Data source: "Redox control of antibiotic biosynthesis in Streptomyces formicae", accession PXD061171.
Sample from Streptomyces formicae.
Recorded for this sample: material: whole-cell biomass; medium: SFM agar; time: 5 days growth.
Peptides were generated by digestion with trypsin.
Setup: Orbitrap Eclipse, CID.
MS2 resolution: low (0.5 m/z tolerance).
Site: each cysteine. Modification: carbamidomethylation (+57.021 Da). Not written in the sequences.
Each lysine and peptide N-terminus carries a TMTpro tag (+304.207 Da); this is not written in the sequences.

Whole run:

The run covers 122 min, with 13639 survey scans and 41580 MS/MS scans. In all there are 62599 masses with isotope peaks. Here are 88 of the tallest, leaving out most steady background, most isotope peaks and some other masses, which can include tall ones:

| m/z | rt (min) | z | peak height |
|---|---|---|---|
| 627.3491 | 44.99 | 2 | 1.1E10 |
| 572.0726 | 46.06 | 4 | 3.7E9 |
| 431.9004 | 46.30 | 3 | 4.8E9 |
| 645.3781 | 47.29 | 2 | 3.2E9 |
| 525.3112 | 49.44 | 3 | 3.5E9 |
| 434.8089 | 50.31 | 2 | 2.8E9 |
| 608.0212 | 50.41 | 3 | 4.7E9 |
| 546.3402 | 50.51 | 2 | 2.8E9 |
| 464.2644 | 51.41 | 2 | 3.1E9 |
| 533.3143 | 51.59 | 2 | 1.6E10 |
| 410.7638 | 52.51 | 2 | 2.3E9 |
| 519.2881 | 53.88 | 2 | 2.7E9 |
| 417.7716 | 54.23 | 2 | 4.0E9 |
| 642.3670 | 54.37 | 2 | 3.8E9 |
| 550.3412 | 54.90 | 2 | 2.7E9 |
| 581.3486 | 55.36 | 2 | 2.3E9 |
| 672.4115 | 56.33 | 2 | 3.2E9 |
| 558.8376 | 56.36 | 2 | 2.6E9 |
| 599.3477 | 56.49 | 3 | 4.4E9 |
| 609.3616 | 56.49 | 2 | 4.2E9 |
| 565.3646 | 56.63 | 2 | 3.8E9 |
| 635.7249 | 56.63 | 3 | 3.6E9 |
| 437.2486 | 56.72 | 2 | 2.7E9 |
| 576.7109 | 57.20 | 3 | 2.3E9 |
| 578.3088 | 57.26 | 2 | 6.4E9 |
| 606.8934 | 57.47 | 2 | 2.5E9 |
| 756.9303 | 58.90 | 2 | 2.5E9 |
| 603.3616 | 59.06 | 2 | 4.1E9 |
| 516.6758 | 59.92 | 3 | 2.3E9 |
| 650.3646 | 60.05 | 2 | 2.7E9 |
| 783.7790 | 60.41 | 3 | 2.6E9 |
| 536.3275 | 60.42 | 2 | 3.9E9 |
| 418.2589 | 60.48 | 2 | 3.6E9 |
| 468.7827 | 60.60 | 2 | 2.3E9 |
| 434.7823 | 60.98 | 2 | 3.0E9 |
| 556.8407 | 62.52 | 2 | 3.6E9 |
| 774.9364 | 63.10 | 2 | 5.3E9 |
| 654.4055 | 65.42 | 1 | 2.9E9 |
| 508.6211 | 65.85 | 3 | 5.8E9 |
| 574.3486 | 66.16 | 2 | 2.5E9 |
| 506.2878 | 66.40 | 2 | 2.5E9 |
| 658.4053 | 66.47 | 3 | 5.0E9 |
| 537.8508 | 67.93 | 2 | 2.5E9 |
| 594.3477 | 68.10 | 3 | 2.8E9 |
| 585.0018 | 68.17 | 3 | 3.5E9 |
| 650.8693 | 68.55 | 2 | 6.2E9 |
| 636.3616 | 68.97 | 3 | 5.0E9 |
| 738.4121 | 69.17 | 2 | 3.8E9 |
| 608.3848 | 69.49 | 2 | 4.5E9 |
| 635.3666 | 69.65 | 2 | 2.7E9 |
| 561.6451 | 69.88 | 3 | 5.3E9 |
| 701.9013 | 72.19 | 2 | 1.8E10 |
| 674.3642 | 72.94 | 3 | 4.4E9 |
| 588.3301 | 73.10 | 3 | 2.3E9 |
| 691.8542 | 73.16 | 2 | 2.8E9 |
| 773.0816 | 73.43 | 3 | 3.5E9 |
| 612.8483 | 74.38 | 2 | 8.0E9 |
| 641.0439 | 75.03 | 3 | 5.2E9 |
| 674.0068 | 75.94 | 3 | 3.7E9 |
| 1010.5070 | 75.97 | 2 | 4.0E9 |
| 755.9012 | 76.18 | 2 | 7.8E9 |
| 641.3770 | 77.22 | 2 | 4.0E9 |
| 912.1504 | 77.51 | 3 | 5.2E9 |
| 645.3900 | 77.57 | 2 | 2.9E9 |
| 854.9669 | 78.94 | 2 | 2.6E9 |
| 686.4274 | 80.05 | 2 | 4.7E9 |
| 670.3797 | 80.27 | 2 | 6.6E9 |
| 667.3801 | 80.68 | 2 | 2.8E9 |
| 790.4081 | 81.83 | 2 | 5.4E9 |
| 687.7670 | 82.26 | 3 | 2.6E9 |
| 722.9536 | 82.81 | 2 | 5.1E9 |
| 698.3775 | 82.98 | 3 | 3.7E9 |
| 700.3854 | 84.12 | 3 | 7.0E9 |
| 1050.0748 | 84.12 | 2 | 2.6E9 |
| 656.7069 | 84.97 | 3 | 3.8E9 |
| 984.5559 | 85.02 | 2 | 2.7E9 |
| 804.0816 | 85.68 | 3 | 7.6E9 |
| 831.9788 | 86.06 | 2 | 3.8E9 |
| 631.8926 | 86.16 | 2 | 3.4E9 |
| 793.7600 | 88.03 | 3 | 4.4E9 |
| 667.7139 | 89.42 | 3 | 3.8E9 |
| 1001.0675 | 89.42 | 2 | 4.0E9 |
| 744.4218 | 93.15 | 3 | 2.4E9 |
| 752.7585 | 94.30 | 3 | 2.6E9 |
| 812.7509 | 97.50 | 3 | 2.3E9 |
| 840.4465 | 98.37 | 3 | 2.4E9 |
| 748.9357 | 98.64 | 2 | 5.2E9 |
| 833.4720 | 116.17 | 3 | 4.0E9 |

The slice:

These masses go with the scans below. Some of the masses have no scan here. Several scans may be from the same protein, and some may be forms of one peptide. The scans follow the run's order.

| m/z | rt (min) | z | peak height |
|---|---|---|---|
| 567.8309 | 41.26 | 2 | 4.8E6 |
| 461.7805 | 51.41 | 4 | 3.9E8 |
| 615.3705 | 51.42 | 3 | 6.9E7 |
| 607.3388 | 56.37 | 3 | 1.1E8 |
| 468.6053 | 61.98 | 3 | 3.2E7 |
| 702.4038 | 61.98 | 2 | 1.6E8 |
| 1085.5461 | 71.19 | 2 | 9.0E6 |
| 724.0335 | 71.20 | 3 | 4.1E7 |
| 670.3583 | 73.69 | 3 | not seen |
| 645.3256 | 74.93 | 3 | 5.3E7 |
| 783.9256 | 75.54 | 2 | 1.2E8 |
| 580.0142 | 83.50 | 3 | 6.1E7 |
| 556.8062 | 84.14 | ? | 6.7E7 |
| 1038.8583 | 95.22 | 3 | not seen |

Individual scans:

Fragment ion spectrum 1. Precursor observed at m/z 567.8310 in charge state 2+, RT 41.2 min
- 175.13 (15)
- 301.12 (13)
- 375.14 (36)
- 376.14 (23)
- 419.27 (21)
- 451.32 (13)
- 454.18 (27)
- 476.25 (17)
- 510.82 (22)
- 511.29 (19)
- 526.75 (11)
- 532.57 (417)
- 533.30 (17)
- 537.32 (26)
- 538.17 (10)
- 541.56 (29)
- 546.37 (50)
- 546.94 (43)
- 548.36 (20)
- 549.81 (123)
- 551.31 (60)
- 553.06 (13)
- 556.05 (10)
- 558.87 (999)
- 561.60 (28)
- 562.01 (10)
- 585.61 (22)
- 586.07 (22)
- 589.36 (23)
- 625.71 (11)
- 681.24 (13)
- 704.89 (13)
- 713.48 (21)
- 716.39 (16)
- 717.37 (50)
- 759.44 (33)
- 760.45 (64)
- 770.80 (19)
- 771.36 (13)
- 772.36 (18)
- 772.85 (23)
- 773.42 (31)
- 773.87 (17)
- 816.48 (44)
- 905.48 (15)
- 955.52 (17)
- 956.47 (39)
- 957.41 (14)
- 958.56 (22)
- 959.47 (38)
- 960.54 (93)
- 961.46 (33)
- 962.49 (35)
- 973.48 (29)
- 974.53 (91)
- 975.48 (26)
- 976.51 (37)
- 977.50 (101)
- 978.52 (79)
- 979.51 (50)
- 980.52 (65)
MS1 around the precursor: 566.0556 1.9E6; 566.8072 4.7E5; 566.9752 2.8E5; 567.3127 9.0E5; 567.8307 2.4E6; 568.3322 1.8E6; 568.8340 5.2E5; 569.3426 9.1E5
Assignments: no assignments
Sequence: none found

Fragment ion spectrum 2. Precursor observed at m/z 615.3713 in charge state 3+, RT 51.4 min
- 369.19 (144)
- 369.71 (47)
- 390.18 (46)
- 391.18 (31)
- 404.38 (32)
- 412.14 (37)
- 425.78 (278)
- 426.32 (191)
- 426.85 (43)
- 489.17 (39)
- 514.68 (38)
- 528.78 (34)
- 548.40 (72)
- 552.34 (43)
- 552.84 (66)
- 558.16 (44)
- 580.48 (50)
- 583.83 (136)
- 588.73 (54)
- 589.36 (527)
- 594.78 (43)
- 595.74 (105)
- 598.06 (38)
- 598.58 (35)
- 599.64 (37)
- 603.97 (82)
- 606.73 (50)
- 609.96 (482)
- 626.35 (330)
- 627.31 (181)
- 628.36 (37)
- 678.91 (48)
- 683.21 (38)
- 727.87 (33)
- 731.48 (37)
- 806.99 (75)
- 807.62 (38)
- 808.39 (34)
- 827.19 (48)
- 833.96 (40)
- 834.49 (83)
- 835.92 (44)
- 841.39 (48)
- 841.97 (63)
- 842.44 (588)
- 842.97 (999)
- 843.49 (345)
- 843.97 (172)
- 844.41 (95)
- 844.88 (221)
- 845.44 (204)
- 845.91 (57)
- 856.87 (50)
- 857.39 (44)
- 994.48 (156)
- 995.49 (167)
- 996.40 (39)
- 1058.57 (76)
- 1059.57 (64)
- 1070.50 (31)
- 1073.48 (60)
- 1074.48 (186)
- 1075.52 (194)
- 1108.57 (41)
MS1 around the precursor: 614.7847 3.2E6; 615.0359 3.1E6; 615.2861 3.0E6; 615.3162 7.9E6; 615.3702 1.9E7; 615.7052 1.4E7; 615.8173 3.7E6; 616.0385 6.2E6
Assignments:
  390.18 y(4)
  626.35 y(6) +HV
  994.48 y(10)
  369.19 b(1)++ +K
  425.78 b(2)++ +L
  609.96 b(6)++
Sequence: KLPGVDHVAGSR, confident
Source protein: Putative ABC transporter integral membrane protein (KY5_0645, A0A291Q2B4)

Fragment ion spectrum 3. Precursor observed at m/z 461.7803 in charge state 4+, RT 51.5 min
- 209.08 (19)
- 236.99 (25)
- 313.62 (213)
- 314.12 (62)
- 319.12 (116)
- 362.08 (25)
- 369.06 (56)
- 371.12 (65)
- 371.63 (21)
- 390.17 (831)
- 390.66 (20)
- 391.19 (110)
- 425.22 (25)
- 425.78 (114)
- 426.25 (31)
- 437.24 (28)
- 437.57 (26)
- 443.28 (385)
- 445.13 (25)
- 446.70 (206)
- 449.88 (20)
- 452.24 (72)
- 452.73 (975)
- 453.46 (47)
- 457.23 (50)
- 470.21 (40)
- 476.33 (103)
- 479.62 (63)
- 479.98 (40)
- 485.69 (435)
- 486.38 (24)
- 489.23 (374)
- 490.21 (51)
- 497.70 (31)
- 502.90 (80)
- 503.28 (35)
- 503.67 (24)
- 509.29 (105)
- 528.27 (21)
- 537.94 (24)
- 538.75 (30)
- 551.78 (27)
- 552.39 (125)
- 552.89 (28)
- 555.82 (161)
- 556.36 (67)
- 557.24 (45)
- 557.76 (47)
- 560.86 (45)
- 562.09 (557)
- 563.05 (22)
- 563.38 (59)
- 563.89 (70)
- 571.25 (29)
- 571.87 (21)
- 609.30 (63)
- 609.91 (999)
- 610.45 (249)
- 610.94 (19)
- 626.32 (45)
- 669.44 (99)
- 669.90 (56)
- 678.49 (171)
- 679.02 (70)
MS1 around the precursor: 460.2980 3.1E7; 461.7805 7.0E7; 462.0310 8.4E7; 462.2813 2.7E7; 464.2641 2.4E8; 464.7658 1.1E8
Same neutral mass as scan 2, at another charge and at about the same time. The peaks in common include that scan's b(2)++, b(6)++, y(4) and y(6).
Assignments:
  319.12 y(3) +GSR
  390.17 y(4) +A
  489.23 y(5) +V
  626.32 y(6) +H
  313.62 y(6)++
  425.78 b(2)++ +KL
  552.39 b(5)++ +PGV
  609.91 b(6)++ +D
  678.49 b(7)++ +H
  452.73 b(7)+++
  485.69 b(8)+++ +V
  509.29 b(9)+++ +A
  669.44 b(7)-H2O++
  490.21 y(5) M+1
Sequence: KLPGVDHVAGSR, confident
Source protein: Putative ABC transporter integral membrane protein (KY5_0645, A0A291Q2B4)

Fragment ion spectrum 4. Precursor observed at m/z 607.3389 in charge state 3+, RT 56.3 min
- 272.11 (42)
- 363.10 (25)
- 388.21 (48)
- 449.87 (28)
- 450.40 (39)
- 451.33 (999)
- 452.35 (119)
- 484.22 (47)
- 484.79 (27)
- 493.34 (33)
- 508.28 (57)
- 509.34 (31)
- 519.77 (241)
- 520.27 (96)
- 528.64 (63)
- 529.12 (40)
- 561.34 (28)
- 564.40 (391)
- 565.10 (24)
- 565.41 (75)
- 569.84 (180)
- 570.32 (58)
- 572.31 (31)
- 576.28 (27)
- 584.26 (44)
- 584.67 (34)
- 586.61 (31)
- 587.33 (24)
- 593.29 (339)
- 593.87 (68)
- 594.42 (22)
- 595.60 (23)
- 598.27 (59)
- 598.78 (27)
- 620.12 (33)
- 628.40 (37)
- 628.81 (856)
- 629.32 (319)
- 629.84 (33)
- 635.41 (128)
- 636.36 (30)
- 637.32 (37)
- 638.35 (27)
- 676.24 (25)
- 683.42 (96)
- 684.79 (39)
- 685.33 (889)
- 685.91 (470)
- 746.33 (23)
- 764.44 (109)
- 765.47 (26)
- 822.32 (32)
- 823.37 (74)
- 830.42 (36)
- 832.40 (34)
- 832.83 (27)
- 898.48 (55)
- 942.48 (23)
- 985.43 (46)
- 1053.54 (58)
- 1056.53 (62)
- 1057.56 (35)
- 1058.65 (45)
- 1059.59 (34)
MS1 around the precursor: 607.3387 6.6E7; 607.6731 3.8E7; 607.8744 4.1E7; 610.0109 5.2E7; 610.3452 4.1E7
Assignments:
  451.33 y(1) +K
  564.40 y(2) +L
  635.41 y(3) +A
  764.44 y(4) +E
  520.27 b(3) +GSA
  683.42 b(4) +Y
  898.48 b(6) +SQ
  985.43 b(7) +S
  1056.53 b(8) +A
  593.29 b(9)++ +E
  628.81 b(10)++ +A
  685.33 b(11)++ +L
  519.77 b(8)-H2O++
  452.35 y(1) M+1
  636.36 y(3) M+1
  765.47 y(4) M+1
  1057.56 b(8) M+1
Sequence: GSAYSQSAEALK, confident
Source protein: DUF2510 domain-containing protein (KY5_7023c, A0A291QK07)

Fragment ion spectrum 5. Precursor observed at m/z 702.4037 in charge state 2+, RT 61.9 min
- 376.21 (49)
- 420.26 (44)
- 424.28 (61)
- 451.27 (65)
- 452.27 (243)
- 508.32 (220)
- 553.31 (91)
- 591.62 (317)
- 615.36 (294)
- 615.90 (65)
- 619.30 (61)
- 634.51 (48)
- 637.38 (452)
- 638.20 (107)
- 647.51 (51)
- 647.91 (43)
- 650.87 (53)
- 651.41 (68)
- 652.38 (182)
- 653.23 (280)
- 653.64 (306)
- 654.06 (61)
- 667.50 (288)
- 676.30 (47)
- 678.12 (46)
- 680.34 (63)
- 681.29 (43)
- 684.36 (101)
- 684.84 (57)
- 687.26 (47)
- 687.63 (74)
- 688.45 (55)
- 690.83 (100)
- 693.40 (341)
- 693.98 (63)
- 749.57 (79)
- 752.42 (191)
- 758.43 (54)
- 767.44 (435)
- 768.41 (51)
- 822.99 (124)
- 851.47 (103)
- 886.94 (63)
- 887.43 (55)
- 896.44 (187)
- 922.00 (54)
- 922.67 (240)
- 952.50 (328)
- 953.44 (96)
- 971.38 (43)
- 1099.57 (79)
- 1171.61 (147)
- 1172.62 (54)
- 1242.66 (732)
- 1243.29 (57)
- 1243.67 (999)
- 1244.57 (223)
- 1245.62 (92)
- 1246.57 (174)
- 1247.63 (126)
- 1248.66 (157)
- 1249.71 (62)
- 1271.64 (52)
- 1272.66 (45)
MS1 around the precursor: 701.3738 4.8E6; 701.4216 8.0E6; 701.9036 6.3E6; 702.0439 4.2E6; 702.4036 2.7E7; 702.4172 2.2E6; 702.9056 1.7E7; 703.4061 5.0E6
Assignments:
  451.27 y(1) +K
  508.32 y(2) +G
  637.38 y(3) +E
  752.42 y(4) +D
  851.47 y(5) +V
  952.50 y(6) +T
  452.27 b(1) +F
  553.31 b(2) +T
  652.38 b(3) +V
  767.44 b(4) +D
  896.44 b(5) +E
  619.30 y(3)-H2O
  634.51 b(3)-H2O
  424.28 a(1)
  693.40 precursor-H2O++
  638.20 y(3) M+1
  768.41 b(4) M+1
Sequence: FTVDEGK, confident
Source protein: Putative ABC transporter integral membrane protein (KY5_0645, A0A291Q2B4)

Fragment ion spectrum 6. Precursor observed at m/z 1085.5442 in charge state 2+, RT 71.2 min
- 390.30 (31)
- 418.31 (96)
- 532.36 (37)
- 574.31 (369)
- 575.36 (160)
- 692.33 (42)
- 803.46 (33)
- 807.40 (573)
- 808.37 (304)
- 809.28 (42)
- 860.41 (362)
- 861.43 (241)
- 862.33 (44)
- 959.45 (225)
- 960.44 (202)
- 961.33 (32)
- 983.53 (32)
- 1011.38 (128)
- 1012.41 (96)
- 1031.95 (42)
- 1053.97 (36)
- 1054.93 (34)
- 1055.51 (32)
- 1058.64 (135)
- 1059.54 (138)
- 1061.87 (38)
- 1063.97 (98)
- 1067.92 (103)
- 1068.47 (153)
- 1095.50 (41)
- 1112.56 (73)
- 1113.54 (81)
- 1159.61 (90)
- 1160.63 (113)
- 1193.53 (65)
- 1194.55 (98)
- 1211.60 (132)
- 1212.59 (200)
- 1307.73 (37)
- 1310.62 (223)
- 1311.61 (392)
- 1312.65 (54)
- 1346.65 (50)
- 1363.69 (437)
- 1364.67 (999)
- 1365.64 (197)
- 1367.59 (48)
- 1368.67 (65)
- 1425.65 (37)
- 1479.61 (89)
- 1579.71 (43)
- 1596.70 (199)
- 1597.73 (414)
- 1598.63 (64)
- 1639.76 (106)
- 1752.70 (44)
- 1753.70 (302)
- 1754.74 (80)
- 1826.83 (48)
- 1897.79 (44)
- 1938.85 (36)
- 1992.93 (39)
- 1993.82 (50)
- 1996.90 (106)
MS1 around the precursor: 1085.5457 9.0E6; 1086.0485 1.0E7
Assignments:
  574.31 y(6)
  803.46 y(9) +GGD
  860.41 y(10) +G
  959.45 y(11) +V
  1058.64 y(12) +V
  1159.61 y(13) +T
  1363.69 y(15) +GF
  1752.70 y(18) +NCD
  418.31 b(1) +L
  532.36 b(2) +N
  692.33 b(3) +C
  807.40 b(4) +D
  1011.38 b(6) +GF
  1112.56 b(7) +T
  1211.60 b(8) +V
  1310.62 b(9) +V
  1367.59 b(10) +G
  1596.70 b(13) +GGD
  1346.65 y(15)-NH3
  1095.50 b(7)-NH3
  1193.53 b(8)-H2O
  1194.55 b(8)-NH3
  1579.71 b(13)-NH3
  390.30 a(1)
  983.53 a(6)
  575.36 y(6) M+1
  808.37 b(4) M+1
  861.43 y(10) M+1
  1012.41 b(6) M+1
Sequence: LNCDGFTVVGGGDSAAAVR, confident
Source protein: Phosphoglycerate kinase (pgk, A0A291Q5S5)

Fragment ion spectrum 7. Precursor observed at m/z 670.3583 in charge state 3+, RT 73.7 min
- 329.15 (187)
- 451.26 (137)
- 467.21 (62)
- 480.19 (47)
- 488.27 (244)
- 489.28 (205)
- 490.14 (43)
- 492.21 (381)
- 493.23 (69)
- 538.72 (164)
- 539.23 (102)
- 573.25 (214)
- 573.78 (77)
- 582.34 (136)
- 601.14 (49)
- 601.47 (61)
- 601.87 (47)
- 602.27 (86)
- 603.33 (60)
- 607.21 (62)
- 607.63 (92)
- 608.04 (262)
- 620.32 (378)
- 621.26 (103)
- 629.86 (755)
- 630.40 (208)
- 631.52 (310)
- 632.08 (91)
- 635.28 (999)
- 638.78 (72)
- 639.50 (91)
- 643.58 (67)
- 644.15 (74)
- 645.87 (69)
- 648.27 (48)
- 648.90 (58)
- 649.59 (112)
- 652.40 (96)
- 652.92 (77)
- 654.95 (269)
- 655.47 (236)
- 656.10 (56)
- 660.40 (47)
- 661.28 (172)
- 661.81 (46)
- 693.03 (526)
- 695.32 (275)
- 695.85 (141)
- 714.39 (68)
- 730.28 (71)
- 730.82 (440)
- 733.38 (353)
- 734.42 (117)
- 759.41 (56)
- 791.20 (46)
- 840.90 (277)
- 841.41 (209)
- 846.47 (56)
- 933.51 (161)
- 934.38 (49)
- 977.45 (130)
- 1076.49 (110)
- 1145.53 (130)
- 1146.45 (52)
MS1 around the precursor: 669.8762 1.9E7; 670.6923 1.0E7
Assignments:
  329.15 y(3) +PGR
  492.21 y(4) +Y
  620.32 y(5) +Q
  733.38 y(6) +L
  846.47 y(7) +I
  933.51 y(8) +S
  467.21 y(8)++
  660.40 b(3) +LQN
  977.45 b(6) +DSD
  1076.49 b(7) +V
  538.72 b(7)++
  582.34 b(8)++ +S
  638.78 b(9)++ +I
  695.32 b(10)++ +L
  759.41 b(11)++ +Q
  840.90 b(12)++ +Y
  602.27 y(5)-H2O
  1145.53 b(8)-H2O
  573.25 b(8)-H2O++
  629.86 b(9)-H2O++
  493.23 y(4) M+1
  621.26 y(5) M+1
  734.42 y(6) M+1
  934.38 y(8) M+1
  1146.45 b(8)-H2O M+1
Sequence: LQNDSDVSILQYPGR, confident
Source protein: Putative thioesterase (KY5_7339, A0A291QLE5)

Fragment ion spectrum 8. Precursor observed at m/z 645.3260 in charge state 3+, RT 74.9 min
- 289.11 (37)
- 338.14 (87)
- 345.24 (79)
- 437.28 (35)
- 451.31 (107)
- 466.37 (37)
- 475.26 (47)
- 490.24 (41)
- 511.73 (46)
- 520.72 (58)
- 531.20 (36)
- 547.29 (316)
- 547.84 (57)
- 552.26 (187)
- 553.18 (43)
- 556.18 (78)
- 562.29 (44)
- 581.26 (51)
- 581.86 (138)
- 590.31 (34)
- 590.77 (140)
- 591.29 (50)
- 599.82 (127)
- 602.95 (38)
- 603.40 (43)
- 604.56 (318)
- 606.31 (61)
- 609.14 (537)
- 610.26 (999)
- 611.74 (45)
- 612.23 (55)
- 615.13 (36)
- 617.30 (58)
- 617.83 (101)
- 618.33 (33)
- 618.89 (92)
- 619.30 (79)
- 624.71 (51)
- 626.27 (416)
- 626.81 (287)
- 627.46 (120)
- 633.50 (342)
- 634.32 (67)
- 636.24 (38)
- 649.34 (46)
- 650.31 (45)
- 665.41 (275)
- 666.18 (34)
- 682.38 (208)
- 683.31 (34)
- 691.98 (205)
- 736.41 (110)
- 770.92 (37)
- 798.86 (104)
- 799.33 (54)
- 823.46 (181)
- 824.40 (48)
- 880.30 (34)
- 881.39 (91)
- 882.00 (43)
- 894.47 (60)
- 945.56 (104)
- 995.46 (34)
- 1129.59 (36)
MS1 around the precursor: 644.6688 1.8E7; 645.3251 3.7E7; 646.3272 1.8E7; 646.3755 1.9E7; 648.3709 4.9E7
Assignments:
  338.14 y(2) +YR
  437.28 y(3) +V
  552.26 y(4) +D
  665.41 y(5) +L
  736.41 y(6) +A
  823.46 y(7) +S
  894.47 y(8) +A
  995.46 y(9) +T
  626.81 y(11)++ +PC
  581.26 b(2) +FE
  682.38 b(3) +T
  599.82 b(8)++
  691.98 b(10)++ +AL
  798.86 b(12)++ +DV
  617.83 y(11)-H2O++
  547.29 b(7)-H2O++
  590.77 b(8)-H2O++
  553.18 y(4) M+1
  683.31 b(3) M+1
  824.40 y(7) M+1
Sequence: FETPCTASALDVYR, confident
Source protein: Anthranilate synthase component 1 (trpE, A0A291Q6D3)

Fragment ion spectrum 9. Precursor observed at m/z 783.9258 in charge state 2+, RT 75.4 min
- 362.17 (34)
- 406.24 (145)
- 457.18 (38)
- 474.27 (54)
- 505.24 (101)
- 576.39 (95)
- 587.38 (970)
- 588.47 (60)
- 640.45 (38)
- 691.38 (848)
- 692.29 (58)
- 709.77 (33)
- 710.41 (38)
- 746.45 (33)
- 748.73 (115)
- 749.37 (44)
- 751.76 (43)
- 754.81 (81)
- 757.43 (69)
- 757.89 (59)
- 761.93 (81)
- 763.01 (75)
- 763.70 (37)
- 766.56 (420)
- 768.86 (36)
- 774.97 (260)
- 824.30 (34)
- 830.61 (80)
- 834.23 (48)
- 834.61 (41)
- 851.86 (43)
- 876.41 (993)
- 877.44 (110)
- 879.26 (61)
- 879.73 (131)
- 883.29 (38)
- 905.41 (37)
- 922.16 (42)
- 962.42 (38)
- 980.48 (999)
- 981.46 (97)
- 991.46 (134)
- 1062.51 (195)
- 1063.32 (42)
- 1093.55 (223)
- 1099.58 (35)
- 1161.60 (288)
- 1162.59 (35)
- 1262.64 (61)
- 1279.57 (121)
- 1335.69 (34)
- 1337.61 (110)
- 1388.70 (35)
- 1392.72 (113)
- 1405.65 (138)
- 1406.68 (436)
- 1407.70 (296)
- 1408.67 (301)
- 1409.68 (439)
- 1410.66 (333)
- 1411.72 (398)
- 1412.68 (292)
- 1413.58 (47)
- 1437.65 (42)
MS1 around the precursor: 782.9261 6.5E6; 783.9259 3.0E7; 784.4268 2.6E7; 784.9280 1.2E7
Assignments:
  474.27 y(3) +WLR
  587.38 y(4) +L
  876.41 y(7) +SSD
  991.46 y(8) +D
  1062.51 y(9) +A
  1161.60 y(10) +V
  406.24 b(1) +T
  505.24 b(2) +V
  576.39 b(3) +A
  691.38 b(4) +D
  980.48 b(7) +SSD
  1093.55 b(8) +L
  1279.57 b(9) +W
  1392.72 b(10) +L
  457.18 y(3)-NH3
  962.42 b(7)-H2O
  1262.64 b(9)-NH3
  774.97 precursor-H2O++
  588.47 y(4) M+1
  692.29 b(4) M+1
  877.44 y(7) M+1
  981.46 b(7) M+1
  1063.32 y(9) M+1
  1162.59 y(10) M+1
Sequence: TVADSSDLWLR, confident
Source protein: Putative thioesterase (KY5_7339, A0A291QLE5)

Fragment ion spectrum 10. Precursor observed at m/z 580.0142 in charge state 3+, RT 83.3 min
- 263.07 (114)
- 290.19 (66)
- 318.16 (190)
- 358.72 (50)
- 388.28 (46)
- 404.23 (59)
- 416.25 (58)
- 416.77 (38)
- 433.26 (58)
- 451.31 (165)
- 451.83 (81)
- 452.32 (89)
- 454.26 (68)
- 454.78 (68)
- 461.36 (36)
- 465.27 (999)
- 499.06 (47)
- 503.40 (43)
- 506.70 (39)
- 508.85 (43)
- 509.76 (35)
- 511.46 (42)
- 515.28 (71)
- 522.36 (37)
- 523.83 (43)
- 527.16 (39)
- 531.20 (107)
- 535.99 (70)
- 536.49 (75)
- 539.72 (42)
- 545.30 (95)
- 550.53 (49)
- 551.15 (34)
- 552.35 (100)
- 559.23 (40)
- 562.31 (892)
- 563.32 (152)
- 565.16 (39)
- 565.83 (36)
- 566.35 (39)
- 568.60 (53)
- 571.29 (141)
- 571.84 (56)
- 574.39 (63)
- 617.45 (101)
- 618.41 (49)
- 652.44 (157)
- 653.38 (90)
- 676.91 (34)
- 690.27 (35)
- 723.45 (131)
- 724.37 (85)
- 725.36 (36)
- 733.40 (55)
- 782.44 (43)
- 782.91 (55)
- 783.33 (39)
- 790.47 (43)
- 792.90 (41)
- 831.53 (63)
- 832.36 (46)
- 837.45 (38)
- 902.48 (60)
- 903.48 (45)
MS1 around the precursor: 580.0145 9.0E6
Assignments:
  515.28 y(4)
  652.44 y(5) +H
  723.45 y(6) +A
  404.23 b(1) +V
  503.40 b(2) +V
  617.45 b(3) +N
  831.53 b(5) +VD
  902.48 b(6) +A
  451.83 b(6)++
  552.35 y(10)-H2O++
Sequence: VVNVDALAHQLVR, confident
Source protein: DNA 3'-5' helicase (KY5_6030c, A0A291QHL9)

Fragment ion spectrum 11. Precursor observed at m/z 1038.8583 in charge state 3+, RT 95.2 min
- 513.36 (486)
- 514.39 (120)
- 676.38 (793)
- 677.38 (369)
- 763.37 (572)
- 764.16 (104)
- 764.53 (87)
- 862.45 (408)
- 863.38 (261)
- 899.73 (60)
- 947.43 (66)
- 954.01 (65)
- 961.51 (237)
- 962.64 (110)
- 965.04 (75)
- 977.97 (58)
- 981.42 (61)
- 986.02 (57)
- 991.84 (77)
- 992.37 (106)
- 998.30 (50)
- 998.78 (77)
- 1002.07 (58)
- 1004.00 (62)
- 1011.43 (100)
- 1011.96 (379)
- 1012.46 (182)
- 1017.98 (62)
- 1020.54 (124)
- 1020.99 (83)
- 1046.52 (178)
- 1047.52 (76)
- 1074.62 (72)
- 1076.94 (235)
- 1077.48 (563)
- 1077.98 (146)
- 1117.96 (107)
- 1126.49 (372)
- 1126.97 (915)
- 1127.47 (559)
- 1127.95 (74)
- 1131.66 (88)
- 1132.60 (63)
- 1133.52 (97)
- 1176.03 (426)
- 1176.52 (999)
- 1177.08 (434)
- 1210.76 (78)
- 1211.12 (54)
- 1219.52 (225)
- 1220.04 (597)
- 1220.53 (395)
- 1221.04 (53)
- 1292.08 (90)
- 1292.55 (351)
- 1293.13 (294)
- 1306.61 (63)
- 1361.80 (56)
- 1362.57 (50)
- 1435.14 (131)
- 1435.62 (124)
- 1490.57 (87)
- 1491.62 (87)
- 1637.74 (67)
Assignments:
  513.36 y(5)
  676.38 y(6) +Y
  763.37 y(7) +S
  862.45 y(8) +V
  961.51 y(9) +V
  1074.62 y(10) +L
  1131.66 y(11) +G
  947.43 b(6)
  1046.52 b(7) +V
  1133.52 b(8) +S
  1490.57 b(11) +DLE
  1637.74 b(12) +F
  992.37 b(15)++ +DET
  1020.54 b(16)++ +G
  1077.48 b(17)++ +L
  1126.97 b(18)++ +V
  1176.52 b(19)++ +V
  1220.04 b(20)++ +S
  1435.14 b(24)++
  1011.43 b(16)-H2O++
  1210.76 b(20)-H2O++
  1292.08 b(21)-H2O++
  514.39 y(5) M+1
  677.38 y(6) M+1
  863.38 y(8) M+1
  962.64 y(9) M+1
  1047.52 b(7) M+1
  1132.60 y(11) M+1
  1491.62 b(11) M+1
Sequence: YASGTYVSDLEFDETGLVVSYPGIAR via the M+1 peak, confident
Source protein: Glycolipid-binding domain-containing protein (KY5_6024c, A0A291QHG8)

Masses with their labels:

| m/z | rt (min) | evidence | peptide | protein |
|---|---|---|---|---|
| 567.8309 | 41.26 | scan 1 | unknown | - |
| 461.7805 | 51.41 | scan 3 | KLPGVDHVAGSR | Putative ABC transporter integral membrane protein (A0A291Q2B4) |
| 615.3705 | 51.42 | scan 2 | KLPGVDHVAGSR | Putative ABC transporter integral membrane protein (A0A291Q2B4) |
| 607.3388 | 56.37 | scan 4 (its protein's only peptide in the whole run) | GSAYSQSAEALK | DUF2510 domain-containing protein (A0A291QK07) (rests on one peptide) |
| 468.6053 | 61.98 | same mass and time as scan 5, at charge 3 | FTVDEGK | Putative ABC transporter integral membrane protein (A0A291Q2B4) |
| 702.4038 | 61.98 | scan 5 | FTVDEGK | Putative ABC transporter integral membrane protein (A0A291Q2B4) |
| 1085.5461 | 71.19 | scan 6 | LNCDGFTVVGGGDSAAAVR | pgk |
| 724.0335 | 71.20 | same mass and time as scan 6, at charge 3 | LNCDGFTVVGGGDSAAAVR | pgk |
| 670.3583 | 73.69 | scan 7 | LQNDSDVSILQYPGR | Putative thioesterase (A0A291QLE5) |
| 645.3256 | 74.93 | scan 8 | FETPCTASALDVYR | trpE |
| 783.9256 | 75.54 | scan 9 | TVADSSDLWLR | Putative thioesterase (A0A291QLE5) |
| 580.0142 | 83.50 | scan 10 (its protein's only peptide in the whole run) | VVNVDALAHQLVR | DNA 3'-5' helicase (A0A291QHL9) (rests on one peptide) |
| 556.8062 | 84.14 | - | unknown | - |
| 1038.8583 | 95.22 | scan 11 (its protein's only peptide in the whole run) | YASGTYVSDLEFDETGLVVSYPGIAR via the M+1 peak | Glycolipid-binding domain-containing protein (A0A291QHG8) (rests on one peptide) |

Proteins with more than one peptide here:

- Scans 2, 3 and 5: 2 peptides of Putative ABC transporter integral membrane protein (KY5_0645, A0A291Q2B4). These scans cover residues 120-126 and 546-557 of its 837 residues.
- Scans 7 and 9: 2 peptides of Putative thioesterase (KY5_7339, A0A291QLE5). These scans cover residues 2-12 and 44-58 of its 252 residues.